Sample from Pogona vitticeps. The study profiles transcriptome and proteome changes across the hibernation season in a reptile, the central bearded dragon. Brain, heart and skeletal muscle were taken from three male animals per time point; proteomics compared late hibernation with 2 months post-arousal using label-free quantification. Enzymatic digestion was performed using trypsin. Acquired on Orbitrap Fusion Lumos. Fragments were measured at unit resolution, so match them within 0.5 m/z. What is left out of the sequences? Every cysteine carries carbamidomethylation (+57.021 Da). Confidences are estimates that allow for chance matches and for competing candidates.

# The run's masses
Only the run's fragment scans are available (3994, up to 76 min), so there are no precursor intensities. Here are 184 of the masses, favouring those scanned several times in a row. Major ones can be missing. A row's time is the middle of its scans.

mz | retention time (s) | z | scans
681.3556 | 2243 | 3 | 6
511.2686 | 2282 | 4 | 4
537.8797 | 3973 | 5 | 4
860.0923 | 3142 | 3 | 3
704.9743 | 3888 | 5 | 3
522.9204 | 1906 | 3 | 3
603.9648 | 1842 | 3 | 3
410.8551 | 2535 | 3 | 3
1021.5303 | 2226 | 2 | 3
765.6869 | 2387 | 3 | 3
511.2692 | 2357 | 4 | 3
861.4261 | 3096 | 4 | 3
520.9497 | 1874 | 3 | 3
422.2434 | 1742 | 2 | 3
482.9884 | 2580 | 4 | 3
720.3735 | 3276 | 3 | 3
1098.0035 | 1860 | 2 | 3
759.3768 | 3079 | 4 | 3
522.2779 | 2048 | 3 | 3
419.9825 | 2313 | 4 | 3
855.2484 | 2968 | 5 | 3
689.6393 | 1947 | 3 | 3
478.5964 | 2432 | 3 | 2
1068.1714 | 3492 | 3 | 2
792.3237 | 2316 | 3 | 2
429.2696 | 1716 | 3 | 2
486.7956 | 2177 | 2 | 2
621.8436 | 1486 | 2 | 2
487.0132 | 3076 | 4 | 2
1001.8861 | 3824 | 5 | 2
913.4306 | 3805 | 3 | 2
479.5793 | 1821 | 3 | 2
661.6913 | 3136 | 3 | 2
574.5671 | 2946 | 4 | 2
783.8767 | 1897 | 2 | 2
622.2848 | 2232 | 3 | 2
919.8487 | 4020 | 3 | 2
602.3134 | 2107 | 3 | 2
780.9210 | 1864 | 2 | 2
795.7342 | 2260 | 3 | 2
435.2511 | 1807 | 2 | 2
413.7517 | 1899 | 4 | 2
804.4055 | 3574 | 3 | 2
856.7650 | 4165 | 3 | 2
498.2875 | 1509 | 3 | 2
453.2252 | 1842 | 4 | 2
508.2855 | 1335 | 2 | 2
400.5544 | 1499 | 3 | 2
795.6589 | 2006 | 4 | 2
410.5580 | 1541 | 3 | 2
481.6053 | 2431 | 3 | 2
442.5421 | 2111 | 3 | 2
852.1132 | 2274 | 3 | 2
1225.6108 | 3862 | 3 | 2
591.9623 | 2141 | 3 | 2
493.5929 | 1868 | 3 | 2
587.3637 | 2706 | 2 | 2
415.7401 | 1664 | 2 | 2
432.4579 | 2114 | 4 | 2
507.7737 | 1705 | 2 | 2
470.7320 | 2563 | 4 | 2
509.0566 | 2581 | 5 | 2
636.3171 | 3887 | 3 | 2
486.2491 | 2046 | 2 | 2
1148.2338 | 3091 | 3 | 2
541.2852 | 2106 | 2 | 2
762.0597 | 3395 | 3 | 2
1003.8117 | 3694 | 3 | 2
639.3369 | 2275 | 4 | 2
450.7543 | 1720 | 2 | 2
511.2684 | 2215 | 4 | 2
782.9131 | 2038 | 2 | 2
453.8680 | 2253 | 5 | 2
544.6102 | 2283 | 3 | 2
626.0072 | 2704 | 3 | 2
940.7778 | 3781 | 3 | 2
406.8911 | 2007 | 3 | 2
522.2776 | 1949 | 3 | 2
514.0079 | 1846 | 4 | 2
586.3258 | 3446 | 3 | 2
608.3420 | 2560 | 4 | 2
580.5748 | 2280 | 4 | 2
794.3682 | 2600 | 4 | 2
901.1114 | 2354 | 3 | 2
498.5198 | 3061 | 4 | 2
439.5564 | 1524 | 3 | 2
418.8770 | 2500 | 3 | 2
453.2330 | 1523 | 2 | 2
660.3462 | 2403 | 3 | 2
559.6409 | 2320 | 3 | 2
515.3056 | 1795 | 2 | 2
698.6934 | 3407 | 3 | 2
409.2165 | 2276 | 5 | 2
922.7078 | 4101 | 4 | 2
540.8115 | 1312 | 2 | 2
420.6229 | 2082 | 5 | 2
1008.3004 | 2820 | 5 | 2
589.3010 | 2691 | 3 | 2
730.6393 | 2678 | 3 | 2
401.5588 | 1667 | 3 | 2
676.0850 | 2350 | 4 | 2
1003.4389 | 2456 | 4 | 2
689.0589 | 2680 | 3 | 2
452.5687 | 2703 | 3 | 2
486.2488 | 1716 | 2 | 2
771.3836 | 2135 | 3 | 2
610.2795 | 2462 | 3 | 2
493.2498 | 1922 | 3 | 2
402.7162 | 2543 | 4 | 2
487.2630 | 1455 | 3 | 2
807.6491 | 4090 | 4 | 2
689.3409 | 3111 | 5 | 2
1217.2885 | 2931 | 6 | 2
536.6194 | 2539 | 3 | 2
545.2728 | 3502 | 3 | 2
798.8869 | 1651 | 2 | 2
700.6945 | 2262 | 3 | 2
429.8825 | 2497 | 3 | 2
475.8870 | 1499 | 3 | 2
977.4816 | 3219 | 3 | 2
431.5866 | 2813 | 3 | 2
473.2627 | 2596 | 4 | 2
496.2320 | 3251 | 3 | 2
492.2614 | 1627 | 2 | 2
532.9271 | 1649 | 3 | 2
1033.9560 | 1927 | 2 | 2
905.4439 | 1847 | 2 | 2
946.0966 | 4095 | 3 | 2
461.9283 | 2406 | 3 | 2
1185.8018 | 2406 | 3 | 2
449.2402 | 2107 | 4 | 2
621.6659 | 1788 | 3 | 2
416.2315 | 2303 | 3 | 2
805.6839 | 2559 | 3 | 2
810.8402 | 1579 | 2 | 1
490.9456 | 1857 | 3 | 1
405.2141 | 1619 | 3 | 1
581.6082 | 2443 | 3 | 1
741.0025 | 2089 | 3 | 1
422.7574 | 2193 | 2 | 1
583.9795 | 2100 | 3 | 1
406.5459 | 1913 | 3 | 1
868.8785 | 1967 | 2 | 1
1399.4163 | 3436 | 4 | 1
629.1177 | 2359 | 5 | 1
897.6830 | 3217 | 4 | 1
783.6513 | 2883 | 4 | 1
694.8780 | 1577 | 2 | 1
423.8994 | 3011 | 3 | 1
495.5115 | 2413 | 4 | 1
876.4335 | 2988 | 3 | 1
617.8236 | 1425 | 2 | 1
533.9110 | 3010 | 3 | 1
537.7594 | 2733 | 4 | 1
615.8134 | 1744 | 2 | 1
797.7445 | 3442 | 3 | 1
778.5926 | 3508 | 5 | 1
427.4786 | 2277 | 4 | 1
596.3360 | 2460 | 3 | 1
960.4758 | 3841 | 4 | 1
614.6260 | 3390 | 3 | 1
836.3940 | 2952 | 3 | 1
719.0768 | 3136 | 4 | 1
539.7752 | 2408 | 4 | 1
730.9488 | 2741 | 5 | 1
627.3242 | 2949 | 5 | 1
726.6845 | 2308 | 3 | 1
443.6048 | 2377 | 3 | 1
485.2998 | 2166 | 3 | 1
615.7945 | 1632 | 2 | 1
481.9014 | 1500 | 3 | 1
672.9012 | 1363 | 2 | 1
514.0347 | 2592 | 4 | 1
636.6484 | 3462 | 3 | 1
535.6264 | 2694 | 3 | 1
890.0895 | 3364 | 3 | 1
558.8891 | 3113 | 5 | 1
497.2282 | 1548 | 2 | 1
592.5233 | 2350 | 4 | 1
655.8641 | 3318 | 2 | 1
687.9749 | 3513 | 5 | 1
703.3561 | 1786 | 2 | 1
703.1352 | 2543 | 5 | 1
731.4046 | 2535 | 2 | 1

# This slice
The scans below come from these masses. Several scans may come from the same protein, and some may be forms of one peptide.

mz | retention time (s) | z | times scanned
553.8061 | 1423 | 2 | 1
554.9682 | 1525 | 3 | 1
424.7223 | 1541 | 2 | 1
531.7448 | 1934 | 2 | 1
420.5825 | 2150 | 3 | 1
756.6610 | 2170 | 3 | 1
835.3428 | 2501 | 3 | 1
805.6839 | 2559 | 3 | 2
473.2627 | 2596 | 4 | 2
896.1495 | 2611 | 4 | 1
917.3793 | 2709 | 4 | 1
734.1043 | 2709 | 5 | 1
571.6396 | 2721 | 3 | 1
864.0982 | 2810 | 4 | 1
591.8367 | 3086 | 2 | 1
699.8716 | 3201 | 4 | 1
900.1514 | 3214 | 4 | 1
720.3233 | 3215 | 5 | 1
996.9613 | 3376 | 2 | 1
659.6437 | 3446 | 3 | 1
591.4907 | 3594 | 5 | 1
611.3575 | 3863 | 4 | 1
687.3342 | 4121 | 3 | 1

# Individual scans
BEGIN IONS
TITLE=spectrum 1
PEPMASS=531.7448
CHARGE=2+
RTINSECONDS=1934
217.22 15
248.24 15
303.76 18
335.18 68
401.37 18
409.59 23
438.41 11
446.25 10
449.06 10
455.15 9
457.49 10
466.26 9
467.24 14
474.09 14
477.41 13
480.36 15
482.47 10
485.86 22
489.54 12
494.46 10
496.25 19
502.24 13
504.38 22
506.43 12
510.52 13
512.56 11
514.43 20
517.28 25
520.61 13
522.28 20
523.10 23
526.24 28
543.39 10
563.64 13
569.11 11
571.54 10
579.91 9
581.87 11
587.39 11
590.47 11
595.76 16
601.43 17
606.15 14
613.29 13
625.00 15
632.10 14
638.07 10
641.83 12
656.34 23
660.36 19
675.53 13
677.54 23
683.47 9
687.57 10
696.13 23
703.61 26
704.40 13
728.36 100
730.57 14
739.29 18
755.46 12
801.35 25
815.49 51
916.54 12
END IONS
Matches: {"MLPDRDCR": "likely"}
Assignments:
ion	m/z
a2	217.22
y2	335.18
y4	606.15
b5	613.29
b6	728.36

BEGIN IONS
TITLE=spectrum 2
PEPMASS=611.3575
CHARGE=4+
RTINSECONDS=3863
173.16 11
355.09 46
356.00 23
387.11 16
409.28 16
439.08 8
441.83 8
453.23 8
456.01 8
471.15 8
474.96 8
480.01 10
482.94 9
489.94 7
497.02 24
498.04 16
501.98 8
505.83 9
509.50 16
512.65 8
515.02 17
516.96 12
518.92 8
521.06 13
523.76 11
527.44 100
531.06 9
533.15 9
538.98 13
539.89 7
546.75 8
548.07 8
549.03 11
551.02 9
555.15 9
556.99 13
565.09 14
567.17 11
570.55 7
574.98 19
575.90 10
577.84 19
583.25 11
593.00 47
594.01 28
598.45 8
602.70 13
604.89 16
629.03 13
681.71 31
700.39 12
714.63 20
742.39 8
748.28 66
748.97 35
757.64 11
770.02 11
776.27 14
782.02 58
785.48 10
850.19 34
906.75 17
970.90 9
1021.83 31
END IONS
Matches: {"VTTVTEIGKDVLGLRISPLQFR": "confident"}
Assignments:
ion	m/z
a2	173.16
y15³⁺	567.17
y16³⁺	604.89
b12²⁺	629.03
y18³⁺	681.71
y12²⁺	700.39
y20³⁺	748.28
y13²⁺	757.64
y21³⁺	782.02
y15²⁺	850.19
y16²⁺	906.75
y18²⁺	1021.83

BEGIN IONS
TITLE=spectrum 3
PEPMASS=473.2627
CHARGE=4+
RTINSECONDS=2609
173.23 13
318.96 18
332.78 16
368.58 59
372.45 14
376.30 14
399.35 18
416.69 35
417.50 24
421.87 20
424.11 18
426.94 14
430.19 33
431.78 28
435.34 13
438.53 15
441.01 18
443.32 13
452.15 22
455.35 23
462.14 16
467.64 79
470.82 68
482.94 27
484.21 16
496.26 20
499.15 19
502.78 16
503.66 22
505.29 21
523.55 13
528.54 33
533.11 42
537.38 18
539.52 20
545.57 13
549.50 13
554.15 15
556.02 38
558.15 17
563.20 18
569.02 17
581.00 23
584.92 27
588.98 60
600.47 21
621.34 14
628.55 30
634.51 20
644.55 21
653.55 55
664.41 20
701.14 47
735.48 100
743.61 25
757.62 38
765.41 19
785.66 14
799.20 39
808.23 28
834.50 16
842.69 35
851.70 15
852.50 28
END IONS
Matches: {"TGHRIVAPPGGRSNITSLG": "confident"}
Assignments:
ion	m/z
b6²⁺	332.78
b7²⁺	368.58
b8²⁺	416.69
b4	452.15
b14³⁺	467.64
b12²⁺	600.47
b6	664.41
b14²⁺	701.14
b7	735.48
b15²⁺	757.62
b16²⁺	808.23
b17-H2O²⁺	842.69
b17²⁺	851.70

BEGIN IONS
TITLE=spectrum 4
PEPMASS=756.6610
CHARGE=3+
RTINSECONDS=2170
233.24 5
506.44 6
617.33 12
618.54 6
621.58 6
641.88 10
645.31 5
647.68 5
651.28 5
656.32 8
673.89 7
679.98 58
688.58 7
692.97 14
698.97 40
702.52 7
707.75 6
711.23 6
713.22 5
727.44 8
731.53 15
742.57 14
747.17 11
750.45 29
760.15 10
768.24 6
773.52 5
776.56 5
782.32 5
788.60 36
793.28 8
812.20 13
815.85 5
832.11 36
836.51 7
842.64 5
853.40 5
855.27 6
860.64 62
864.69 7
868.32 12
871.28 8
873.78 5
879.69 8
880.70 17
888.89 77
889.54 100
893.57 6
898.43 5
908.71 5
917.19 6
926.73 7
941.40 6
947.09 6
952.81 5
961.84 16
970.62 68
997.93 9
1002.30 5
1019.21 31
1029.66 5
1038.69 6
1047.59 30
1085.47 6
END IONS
Matches: {"SSGPYGGSGGGYGGSGSGSSYGGGRR": "probable"}
Assignments:
ion	m/z
y14²⁺	621.58
y23³⁺	679.98
y24³⁺	698.97
y16²⁺	731.53
b9	750.45
y17²⁺	760.15
y18²⁺	788.60
b20-H2O²⁺	793.28
y19²⁺	832.11
y20²⁺	860.64
y21²⁺	888.89
y22-H2O²⁺ or y22-NH3²⁺	961.84
y22²⁺	970.62
y23²⁺	1019.21
y24²⁺ or b25²⁺	1047.59

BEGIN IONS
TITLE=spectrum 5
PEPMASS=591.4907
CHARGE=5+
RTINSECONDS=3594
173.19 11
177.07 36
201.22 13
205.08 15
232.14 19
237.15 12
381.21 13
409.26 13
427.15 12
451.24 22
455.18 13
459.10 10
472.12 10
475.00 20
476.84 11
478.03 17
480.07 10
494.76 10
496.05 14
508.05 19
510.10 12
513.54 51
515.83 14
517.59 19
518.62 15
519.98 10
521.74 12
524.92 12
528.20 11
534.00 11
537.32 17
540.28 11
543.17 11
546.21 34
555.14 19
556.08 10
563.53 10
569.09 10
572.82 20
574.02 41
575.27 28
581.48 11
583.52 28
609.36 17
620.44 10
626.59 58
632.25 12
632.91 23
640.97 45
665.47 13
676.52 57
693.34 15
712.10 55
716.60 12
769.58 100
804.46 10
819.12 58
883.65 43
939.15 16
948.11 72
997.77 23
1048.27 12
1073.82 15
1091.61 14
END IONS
Matches: {"GFGFVTYSTVEEVDAAMNARPHKVDGR": "confident"}
Assignments:
ion	m/z
a2	177.07
b2	205.08
y2	232.14
b4	409.26
y13³⁺	475.00
b5	508.05
y14³⁺	513.54
y15³⁺	546.21
y5	574.02
y10²⁺	575.27
b6	609.36
y11²⁺	640.97
y18³⁺	665.47
y12²⁺	676.52
y13²⁺	712.10
y14²⁺	769.58
y15²⁺	819.12
y16²⁺	883.65
y17²⁺	948.11
y18²⁺	997.77
y19²⁺	1048.27
b20²⁺	1073.82
y20²⁺	1091.61

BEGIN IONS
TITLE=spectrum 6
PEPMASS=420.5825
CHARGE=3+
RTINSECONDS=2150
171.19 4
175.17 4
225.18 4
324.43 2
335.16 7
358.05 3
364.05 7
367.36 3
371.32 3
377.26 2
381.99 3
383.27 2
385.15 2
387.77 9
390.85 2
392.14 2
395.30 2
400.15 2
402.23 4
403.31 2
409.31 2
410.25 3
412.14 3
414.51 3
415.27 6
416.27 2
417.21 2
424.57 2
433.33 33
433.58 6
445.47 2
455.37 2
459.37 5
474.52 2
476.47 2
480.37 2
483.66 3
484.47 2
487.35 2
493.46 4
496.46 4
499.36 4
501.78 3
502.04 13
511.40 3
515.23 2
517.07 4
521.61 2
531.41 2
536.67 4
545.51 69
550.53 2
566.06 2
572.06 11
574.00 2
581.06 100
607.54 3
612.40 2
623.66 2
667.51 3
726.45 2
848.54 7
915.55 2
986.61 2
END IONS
Matches: {"VASHPRLPVQR": "confident"}
Assignments:
ion	m/z
b2	171.19
y1	175.17
y10³⁺	387.77
b4	395.30
y3	402.23
y7²⁺	433.33
y4	499.36
y8²⁺	502.04
y9²⁺	545.51
y10-H2O²⁺	572.06
y10²⁺	581.06
y5	612.40

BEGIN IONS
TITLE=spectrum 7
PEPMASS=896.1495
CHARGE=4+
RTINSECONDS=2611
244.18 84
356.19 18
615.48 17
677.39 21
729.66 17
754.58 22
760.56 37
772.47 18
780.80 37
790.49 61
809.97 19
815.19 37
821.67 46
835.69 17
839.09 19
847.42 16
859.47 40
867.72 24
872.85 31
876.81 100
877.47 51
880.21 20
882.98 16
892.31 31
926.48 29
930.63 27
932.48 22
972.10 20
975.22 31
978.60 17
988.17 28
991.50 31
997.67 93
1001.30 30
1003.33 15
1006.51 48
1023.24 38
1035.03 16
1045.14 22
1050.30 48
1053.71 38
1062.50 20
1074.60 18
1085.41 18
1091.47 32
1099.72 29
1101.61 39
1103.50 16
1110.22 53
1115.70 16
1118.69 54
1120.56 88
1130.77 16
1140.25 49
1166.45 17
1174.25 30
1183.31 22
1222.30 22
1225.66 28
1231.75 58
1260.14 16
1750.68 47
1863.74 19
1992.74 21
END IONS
Matches: {"STAKSSDISENPEELGSDRINSSDANSGDCVDPK": "probable"}
Assignments:
ion	m/z
y2	244.18
b7	677.39
b8-H2O or y7-H2O	772.47
b8 or y7	790.49
y23³⁺	821.67
b9-H2O or y24³⁺	859.47
b9 or y8	877.47
a10	978.60
y9	991.50
y19²⁺	997.67
b10	1006.51
y20-H2O²⁺	1045.14
y10	1062.50
b11-NH3	1103.50
y21²⁺	1118.69
b11	1120.56
y22-H2O²⁺	1174.25
y22²⁺	1183.31
y23²⁺	1231.75

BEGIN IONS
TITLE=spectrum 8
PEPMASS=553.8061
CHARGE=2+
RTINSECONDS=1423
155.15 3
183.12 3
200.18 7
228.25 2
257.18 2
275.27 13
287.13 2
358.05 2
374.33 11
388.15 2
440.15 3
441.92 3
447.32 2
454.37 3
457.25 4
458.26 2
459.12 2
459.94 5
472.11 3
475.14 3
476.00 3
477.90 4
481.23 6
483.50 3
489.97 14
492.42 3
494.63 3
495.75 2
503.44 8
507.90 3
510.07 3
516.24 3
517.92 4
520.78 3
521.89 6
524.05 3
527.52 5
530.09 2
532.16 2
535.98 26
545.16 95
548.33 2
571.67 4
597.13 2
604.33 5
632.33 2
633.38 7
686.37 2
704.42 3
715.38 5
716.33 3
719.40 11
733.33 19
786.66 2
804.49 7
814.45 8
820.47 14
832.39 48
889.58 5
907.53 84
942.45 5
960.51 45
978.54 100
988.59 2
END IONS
Matches: {"KASTSEEVKK": "confident"}
Assignments:
ion	m/z
b2-NH3	183.12
b2	200.18
y2-H2O	257.18
y2	275.27
b3	287.13
y3	374.33
a5	447.32
b5-H2O	457.25
y9²⁺	489.97
y4	503.44
p-H2O²⁺	545.16
b6	604.33
y5	632.33
b7-H2O	715.38
y6	719.40
b7	733.33
b8-H2O	814.45
y7	820.47
b8	832.39
y8-H2O	889.58
y8	907.53
b9-H2O	942.45
b9	960.51
y9	978.54

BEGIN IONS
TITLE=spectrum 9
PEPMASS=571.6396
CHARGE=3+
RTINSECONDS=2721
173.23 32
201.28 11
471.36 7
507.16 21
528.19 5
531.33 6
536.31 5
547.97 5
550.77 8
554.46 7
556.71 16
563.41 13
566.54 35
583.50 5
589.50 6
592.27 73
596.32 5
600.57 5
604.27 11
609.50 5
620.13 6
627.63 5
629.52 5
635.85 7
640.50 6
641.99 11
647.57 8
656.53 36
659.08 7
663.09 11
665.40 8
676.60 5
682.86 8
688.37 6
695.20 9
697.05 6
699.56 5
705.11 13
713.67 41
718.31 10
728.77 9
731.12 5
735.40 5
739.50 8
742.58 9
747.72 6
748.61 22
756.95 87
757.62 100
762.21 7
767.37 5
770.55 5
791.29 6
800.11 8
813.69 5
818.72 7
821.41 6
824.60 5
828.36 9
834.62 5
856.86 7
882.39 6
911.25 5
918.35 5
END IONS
Matches: {"SLSNEGLAQNASRLPR": "confident"}
Assignments:
ion	m/z
a2	173.23
b2	201.28
y8²⁺	471.36
y9²⁺	507.16
b5	531.33
y10²⁺	563.41
y11²⁺	592.27
y12²⁺	656.53
y6	699.56
y13²⁺	713.67
y14²⁺	756.95

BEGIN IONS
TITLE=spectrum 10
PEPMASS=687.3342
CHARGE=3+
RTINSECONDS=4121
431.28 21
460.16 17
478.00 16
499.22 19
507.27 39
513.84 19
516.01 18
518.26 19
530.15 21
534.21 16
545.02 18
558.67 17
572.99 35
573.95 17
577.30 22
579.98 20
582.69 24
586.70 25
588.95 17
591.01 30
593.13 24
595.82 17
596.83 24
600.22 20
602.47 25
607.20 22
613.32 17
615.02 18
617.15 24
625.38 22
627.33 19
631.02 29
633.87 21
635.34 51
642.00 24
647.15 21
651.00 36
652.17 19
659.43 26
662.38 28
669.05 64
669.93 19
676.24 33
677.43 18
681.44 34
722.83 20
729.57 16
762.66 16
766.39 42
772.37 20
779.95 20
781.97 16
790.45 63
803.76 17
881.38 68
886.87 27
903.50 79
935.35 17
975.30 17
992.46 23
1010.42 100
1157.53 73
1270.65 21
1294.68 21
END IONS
Matches: {"IKADYAQLFEDMQNAFR": "confident"}
Assignments:
ion	m/z
y4	507.27
y5	635.34
b6	662.38
p-H2O³⁺	681.44
y6	766.39
b7-H2O	772.37
b7	790.45
y7	881.38
b8	903.50
y8-H2O	992.46
y8	1010.42
y9	1157.53
y10	1270.65
b11	1294.68

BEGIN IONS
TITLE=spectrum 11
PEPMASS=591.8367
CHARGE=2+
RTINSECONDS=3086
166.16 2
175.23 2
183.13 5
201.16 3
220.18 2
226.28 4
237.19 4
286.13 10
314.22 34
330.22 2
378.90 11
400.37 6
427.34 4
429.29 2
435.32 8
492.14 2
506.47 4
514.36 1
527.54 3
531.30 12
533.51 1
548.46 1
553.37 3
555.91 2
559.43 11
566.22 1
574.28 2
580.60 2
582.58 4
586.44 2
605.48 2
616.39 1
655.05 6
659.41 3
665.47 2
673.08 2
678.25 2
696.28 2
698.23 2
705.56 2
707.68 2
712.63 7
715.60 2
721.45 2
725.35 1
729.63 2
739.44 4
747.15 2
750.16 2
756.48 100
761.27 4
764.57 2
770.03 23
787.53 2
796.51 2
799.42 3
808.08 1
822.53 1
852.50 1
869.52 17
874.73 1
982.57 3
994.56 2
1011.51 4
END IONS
Matches: {"[+42.0106]-SALLPKPQMR": "confident"}
Assignments:
ion	m/z
b2-H2O	183.13
b2	201.16
a3	286.13
b3	314.22
y5²⁺	330.22
y6²⁺	378.90
b4	427.34
y7²⁺	435.32
b5-H2O	506.47
y9²⁺	527.54
y4	531.30
y5	659.41
y6-NH3	739.44
y6	756.48
y7	869.52
y8	982.57

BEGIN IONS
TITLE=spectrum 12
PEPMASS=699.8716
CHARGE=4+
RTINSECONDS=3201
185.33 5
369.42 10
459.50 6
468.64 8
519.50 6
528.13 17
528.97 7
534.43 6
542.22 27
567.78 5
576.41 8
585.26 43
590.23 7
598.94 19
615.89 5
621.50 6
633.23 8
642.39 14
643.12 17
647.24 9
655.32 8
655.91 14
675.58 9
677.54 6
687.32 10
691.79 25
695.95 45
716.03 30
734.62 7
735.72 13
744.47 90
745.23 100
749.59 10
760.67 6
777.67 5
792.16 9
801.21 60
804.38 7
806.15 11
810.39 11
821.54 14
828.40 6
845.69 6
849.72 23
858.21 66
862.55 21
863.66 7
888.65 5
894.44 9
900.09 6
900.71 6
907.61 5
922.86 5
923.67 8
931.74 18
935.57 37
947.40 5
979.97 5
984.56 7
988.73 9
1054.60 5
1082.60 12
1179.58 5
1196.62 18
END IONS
Matches: {"VLRPPGGGSNFNLGFDLPKEQQGGRR": "confident"}
Assignments:
ion	m/z
b3	369.42
b10²⁺	468.64
y14³⁺	534.43
b11²⁺	542.22
y10²⁺	585.26
b12²⁺	598.94
y16³⁺	621.50
y11²⁺	642.39
b13²⁺	655.32
b7	677.54
y12²⁺	716.03
b8	734.62
y13²⁺	744.47
y14-H2O²⁺	792.16
y14²⁺	801.21
b16-H2O²⁺	806.15
y23³⁺	810.39
b9	821.54
y15²⁺	858.21
b17-H2O²⁺ or y24³⁺	862.55
y25³⁺	900.09
y16²⁺	931.74
b10	935.57
y17²⁺	988.73
a11	1054.60
b11	1082.60
b12-NH3	1179.58
b12	1196.62

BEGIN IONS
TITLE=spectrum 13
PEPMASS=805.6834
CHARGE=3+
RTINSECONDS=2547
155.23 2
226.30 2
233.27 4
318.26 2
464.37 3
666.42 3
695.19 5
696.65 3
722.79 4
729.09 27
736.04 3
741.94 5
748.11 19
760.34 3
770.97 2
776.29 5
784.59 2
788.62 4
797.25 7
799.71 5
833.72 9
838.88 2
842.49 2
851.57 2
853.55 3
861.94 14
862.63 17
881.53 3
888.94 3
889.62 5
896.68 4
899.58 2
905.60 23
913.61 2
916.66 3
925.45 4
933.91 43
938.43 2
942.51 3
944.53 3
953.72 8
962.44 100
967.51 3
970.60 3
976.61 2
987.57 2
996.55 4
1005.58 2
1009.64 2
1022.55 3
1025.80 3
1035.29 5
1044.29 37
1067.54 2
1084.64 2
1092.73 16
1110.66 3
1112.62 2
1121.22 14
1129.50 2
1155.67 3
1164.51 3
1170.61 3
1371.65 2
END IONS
Against scan 4, the neutral mass is about 147.07 Da heavier. Moved by the same mass, divided by the ion's charge: scan 4's y17²⁺ to 833.72 (y18²⁺ here), y18²⁺ to 861.94 (y19²⁺ here), y19²⁺ to 905.60 (y20²⁺ here), y20²⁺ to 933.91 (y21²⁺ here), y21²⁺ to 962.44 (y22²⁺ here).
Matches: {"SSGPYGGSGGGYGGSGSGSSYGGGRRF": "confident"}
Assignments:
ion	m/z
y14²⁺	666.42
y24³⁺	729.09
y25³⁺	748.11
y16²⁺	776.29
y18²⁺	833.72
y19²⁺	861.94
y8-H2O	881.53
y8	899.58
y20²⁺	905.60
y21²⁺	933.91
y22²⁺	962.44
y23²⁺	1044.29
y24²⁺	1092.73
y25²⁺	1121.22
y26²⁺	1164.51
y12-NH3	1170.61

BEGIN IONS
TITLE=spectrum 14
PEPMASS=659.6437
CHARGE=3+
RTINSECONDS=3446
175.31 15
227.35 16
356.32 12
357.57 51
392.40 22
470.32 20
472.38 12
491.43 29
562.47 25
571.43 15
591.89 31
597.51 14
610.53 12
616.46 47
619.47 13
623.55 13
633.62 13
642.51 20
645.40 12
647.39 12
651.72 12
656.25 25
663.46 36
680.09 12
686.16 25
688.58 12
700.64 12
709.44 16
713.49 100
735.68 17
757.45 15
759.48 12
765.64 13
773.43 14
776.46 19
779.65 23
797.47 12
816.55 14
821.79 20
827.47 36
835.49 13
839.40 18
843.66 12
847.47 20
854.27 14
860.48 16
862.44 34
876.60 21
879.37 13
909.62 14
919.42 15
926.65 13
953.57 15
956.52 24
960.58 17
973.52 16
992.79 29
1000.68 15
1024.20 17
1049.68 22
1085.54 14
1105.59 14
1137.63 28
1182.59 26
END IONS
Matches: {"MASSIFGTPEENPPSWAR": "probable"}
Assignments:
ion	m/z
y1	175.31
y6²⁺	357.57
y10²⁺	591.89
y5	616.46
y11²⁺	642.51
y6	713.49
b15²⁺	773.43
y7	827.47
y8	956.52
y9	1085.54
y10	1182.59

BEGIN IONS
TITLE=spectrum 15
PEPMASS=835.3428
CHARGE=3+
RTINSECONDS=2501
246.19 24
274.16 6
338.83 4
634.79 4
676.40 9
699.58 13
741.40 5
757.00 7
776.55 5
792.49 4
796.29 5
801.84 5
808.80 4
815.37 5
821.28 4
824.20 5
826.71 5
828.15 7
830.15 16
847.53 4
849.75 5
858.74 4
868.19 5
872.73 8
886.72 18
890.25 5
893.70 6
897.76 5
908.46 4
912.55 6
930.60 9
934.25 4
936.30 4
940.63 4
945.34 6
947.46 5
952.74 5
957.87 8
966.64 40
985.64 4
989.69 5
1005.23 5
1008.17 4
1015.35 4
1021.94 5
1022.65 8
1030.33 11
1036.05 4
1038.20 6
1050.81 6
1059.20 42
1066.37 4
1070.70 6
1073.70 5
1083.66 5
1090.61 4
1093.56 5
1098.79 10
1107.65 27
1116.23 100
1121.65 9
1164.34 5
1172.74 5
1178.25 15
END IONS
Matches: {"CINGQCVCDEGYTGVDCGQRR": "confident"}
Assignments:
ion	m/z
a2	246.19
b2	274.16
y11²⁺	634.79
y5	676.40
y12²⁺	699.58
y13²⁺	757.00
y15²⁺	886.72
y8-NH3	930.60
y8	947.46
y16-NH3²⁺ or y16-H2O²⁺	957.87
y16²⁺	966.64
y17²⁺	1030.33
y18²⁺	1059.20
y19²⁺	1116.23
y20²⁺	1172.74

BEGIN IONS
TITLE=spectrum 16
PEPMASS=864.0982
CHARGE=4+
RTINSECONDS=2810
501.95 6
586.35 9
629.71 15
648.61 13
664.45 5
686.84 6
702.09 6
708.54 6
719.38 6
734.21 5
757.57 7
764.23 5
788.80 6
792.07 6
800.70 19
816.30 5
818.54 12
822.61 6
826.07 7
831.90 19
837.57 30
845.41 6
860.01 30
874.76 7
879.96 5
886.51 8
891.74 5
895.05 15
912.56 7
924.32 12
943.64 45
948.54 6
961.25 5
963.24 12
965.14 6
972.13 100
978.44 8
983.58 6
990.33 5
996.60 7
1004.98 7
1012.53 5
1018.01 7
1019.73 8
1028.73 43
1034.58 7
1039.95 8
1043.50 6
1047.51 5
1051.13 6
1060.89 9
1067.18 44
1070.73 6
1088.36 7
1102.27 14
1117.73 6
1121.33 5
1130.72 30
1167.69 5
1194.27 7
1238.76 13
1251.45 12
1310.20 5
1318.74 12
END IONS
Matches: {"CVNGQCVCSEGFLGPDCGEVRCPNDCHNR": "confident"}
Assignments:
ion	m/z
y4	586.35
y15³⁺	629.71
y16³⁺	648.61
b6	719.38
b7	818.54
y13²⁺	837.57
p-H2O⁴⁺	860.01
y14²⁺	895.05
y15²⁺	943.64
y16-H2O²⁺	963.24
y16²⁺	972.13
b8	978.44
y17²⁺	1028.73
b9-H2O	1047.51
y18²⁺	1102.27
y19²⁺	1130.72
y21²⁺	1238.76
b11	1251.45
y22²⁺	1318.74

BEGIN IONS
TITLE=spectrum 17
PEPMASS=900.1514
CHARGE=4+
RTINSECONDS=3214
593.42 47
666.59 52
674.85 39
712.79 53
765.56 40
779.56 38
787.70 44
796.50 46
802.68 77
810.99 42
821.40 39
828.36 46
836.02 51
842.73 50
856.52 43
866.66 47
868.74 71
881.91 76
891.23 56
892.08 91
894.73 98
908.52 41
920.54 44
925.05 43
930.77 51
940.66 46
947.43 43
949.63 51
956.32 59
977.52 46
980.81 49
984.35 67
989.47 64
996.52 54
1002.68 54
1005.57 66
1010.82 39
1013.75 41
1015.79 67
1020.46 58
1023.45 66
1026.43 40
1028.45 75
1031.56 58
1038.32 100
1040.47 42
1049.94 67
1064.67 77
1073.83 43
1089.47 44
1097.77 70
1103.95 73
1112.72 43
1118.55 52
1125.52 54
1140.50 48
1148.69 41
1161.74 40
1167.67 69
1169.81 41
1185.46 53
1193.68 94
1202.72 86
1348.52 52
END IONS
Matches: {"NNEHYECTHYPSHLEYMKAPDAMEKAVYLG": "probable"}
Assignments:
ion	m/z
y7	779.56
y16²⁺	908.52
b7	947.43
y20²⁺	1125.52
b18²⁺	1167.67
b9	1185.46
y11	1193.68
b10	1348.52

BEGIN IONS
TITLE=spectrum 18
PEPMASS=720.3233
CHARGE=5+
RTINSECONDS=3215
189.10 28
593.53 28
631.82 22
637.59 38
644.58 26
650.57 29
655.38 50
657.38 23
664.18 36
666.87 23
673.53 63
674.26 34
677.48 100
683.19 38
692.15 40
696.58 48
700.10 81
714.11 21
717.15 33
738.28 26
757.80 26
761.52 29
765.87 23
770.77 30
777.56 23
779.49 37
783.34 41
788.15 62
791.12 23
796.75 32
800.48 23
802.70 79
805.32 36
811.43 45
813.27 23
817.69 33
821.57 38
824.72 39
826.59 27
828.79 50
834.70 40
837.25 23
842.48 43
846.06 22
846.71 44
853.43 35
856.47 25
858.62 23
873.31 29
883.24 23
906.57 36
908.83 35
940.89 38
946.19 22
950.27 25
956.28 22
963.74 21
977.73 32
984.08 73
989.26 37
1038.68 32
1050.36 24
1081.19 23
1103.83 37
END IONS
Matches: {"NNEHYECTHYPSHLEYMKAPDAMEKAVYLG": "probable"}
Assignments:
ion	m/z
y2	189.10
b9²⁺	593.53
y6	650.57
y7	779.49
y21³⁺	805.32
b21³⁺	873.31
y16²⁺	908.83
b15²⁺ or y17-H2O²⁺	956.28
y27³⁺	1081.19
b17²⁺	1103.83

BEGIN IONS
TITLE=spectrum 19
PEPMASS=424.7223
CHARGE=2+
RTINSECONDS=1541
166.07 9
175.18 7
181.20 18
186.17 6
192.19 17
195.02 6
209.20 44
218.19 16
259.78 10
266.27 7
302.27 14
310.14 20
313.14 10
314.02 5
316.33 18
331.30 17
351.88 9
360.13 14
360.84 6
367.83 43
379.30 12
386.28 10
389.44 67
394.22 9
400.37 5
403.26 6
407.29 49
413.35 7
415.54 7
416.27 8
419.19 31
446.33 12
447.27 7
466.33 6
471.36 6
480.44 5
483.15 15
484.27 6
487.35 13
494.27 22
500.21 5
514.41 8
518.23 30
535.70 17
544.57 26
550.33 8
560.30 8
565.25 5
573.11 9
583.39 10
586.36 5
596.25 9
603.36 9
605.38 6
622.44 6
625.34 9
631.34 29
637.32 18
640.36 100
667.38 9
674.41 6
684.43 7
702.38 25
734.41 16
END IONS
Matches: {"AHGHDLAK": "confident"}
Assignments:
ion	m/z
a2	181.20
b2	209.20
y2	218.19
b3	266.27
y3	331.30
y7²⁺	389.44
b4	403.26
y4	446.33
b5-H2O	500.21
b5	518.23
y5	583.39
a6	603.36
y6-H2O	622.44
b6	631.34
y6	640.36
a7	674.41
b7-H2O	684.43
b7	702.38

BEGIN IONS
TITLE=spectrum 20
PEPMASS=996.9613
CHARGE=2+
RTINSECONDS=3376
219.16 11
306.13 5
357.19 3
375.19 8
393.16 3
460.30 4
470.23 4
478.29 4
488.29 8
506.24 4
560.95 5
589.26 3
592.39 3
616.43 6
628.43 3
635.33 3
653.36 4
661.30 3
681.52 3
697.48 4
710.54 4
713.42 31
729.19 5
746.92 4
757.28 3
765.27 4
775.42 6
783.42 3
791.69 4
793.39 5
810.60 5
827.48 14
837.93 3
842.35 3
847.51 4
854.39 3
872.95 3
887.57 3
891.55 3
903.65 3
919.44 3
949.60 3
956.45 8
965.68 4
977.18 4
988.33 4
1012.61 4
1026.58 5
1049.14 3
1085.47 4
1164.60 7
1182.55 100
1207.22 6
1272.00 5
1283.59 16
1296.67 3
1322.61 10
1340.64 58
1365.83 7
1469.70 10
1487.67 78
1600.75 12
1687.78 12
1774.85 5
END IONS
Compared with scan 14, this peptide measures about 16.00 Da heavier. Recurring here: that scan's y5, y6, y7, y8, y9 and y10.
Matches: {"M[+15.9949]ASSIFGTPEENPPSWAR": "confident"}
Assignments:
ion	m/z
b2	219.16
b3	306.13
b4-H2O	375.19
b4	393.16
a5	478.29
b5-H2O	488.29
b5	506.24
y5	616.43
b6-H2O	635.33
b6	653.36
y6	713.42
a8	783.42
b8-H2O	793.39
y7	827.48
y8	956.45
y9	1085.47
y10-H2O	1164.60
y10	1182.55
y11	1283.59
y12-H2O	1322.61
y12	1340.64
y13-H2O	1469.70
y13	1487.67
y14	1600.75
y15	1687.78
y16	1774.85

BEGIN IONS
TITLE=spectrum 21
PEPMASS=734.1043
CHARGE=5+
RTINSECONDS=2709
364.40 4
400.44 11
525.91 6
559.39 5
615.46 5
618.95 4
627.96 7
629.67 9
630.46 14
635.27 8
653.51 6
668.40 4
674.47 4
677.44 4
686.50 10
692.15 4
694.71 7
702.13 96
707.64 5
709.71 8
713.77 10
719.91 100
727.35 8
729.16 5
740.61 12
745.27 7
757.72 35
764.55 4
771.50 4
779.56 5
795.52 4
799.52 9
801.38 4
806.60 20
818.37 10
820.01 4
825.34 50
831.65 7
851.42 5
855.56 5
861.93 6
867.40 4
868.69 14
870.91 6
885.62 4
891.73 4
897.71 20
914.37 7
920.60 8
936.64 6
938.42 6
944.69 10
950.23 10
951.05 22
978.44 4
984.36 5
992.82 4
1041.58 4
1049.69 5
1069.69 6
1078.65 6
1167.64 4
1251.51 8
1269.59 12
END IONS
Against scan 16, the neutral mass is about 213.12 Da heavier. Shared peaks include that scan's b7, b8 and b11. Shifted by that mass, divided by the ion's charge: that scan's y4 to 799.52 (y6 here), y16²⁺ to 1078.65 (y18²⁺ here).
Matches: {"CVNGQCVCSEGFLGPDCGEVRCPNDCHNRGR": "probable"}
Assignments:
ion	m/z
y6²⁺	400.44
b5	559.39
y15³⁺	629.67
b6-NH3	702.13
y6	799.52
b7-NH3	801.38
b7	818.37
y21³⁺	825.34
y7	914.37
b8	978.44
y18²⁺	1078.65
b11	1251.51

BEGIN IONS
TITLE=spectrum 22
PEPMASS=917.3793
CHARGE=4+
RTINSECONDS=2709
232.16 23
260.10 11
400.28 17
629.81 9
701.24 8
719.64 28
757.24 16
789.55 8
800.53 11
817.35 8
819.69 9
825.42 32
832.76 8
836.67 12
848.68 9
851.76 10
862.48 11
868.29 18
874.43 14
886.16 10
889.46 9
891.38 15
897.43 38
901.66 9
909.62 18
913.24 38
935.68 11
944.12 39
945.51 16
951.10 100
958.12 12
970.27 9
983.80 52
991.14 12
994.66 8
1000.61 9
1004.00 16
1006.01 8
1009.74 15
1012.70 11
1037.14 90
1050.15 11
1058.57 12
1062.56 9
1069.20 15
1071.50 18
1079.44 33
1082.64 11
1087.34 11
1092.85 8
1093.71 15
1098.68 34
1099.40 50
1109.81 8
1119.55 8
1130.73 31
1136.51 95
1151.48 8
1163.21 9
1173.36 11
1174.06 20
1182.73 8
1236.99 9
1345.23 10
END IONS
The same neutral mass as scan 21, at another charge and at about the same time. The peaks in common include that scan's y6²⁺, y15³⁺ and y21³⁺.
Matches: {"CVNGQCVCSEGFLGPDCGEVRCPNDCHNRGR": "probable"}
Assignments:
ion	m/z
y2	232.16
b2	260.10
y6²⁺	400.28
y15³⁺	629.81
b6-H2O	701.24
y18³⁺	719.64
y19³⁺	757.24
y21³⁺	825.42
y22³⁺	868.29
y23³⁺ or y7-NH3	897.43
p-H2O⁴⁺	913.24
y15²⁺	944.12
y25³⁺	983.80
y26³⁺	1037.14
y17²⁺	1050.15
y27³⁺	1079.44
y28³⁺	1098.68
y29³⁺	1136.51
b21-H2O²⁺	1182.73
y21²⁺	1236.99
y23²⁺	1345.23

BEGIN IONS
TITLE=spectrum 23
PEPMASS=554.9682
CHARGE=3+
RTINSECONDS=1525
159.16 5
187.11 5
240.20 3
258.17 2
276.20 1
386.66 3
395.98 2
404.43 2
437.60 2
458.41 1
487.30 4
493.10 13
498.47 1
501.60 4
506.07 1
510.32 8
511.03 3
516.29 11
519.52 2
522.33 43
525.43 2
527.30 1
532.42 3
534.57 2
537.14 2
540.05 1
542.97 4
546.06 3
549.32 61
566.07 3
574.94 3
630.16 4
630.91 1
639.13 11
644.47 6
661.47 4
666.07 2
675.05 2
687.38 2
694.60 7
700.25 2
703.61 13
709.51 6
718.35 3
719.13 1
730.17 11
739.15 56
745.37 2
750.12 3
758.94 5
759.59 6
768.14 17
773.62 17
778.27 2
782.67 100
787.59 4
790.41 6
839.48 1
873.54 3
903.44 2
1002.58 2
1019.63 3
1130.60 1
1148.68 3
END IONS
Matches: {"QEEVSATKIQRAFR": "confident"}
Assignments:
ion	m/z
b2-H2O	240.20
y6²⁺	395.98
y8²⁺	510.32
y9²⁺	546.06
y4	549.32
y11²⁺	639.13
b6	644.47
y12²⁺	703.61
b7	745.37
y13-H2O²⁺	758.94
y13²⁺	768.14
y6-NH3	773.62
y6	790.41
b8	873.54
y8	1019.63

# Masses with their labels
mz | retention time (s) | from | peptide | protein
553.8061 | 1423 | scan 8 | KASTSEEVKK | CFL1
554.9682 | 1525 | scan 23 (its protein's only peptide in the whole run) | QEEVSATKIQRAFR | SCN4A (rests on one peptide)
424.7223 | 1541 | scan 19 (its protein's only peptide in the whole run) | AHGHDLAK | COX4I1 (rests on one peptide)
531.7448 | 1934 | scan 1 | MLPDRDCR (uncertain) | CFL1, if the peptide is right
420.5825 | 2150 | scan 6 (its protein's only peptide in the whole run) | VASHPRLPVQR | UBXN2B (rests on one peptide)
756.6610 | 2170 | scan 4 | SSGPYGGSGGGYGGSGSGSSYGGGRR | HNRNPA1
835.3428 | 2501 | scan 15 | CINGQCVCDEGYTGVDCGQRR | TNC
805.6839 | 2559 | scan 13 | SSGPYGGSGGGYGGSGSGSSYGGGRRF | HNRNPA1
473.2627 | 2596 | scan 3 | TGHRIVAPPGGRSNITSLG | CRMP1
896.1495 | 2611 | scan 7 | STAKSSDISENPEELGSDRINSSDANSGDCVDPK | JPT1
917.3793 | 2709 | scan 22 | CVNGQCVCSEGFLGPDCGEVRCPNDCHNRGR | TNC
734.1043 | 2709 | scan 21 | CVNGQCVCSEGFLGPDCGEVRCPNDCHNRGR | TNC
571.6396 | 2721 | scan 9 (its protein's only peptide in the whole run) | SLSNEGLAQNASRLPR | CAMSAP2 (rests on one peptide)
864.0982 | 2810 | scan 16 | CVNGQCVCSEGFLGPDCGEVRCPNDCHNR | TNC
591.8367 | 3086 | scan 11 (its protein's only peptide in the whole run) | [+42.0106]-SALLPKPQMR | COX6C (rests on one peptide)
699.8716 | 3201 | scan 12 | VLRPPGGGSNFNLGFDLPKEQQGGRR | JPT1
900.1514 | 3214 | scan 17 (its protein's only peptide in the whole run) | NNEHYECTHYPSHLEYMKAPDAMEKAVYLG | COMT (rests on one peptide)
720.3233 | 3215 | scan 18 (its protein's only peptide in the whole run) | NNEHYECTHYPSHLEYMKAPDAMEKAVYLG | COMT (rests on one peptide)
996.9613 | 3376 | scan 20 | M[+15.9949]ASSIFGTPEENPPSWAR | JPT1
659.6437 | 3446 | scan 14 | MASSIFGTPEENPPSWAR | JPT1
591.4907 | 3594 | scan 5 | GFGFVTYSTVEEVDAAMNARPHKVDGR | HNRNPA1
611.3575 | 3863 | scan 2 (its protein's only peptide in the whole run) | VTTVTEIGKDVLGLRISPLQFR | COPA (rests on one peptide)
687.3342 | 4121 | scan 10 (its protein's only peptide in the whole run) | IKADYAQLFEDMQNAFR | ATP6V1A (rests on one peptide)

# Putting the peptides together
- Scans 4, 5 and 13: 3 peptides of Heterogeneous nuclear ribonucleoprotein A1 isoform X1 (HNRNPA1, A0A6J0SUQ6). These scans cover residues 69-95 and 339-365 of its 365 residues.
- Scans 7, 12, 14 and 20: 3 peptides of Jupiter microtubule associated homolog 1 (JPT1, A0A6J0UMN9). These scans cover residues 20-45 and 48-99 of its 155 residues.
- Scans 15, 16, 21 and 22: 3 peptides of Tenascin isoform X3 (TNC, A0ABM5F5I1). These scans cover residues 388-418 and 605-625 of its 2174 residues.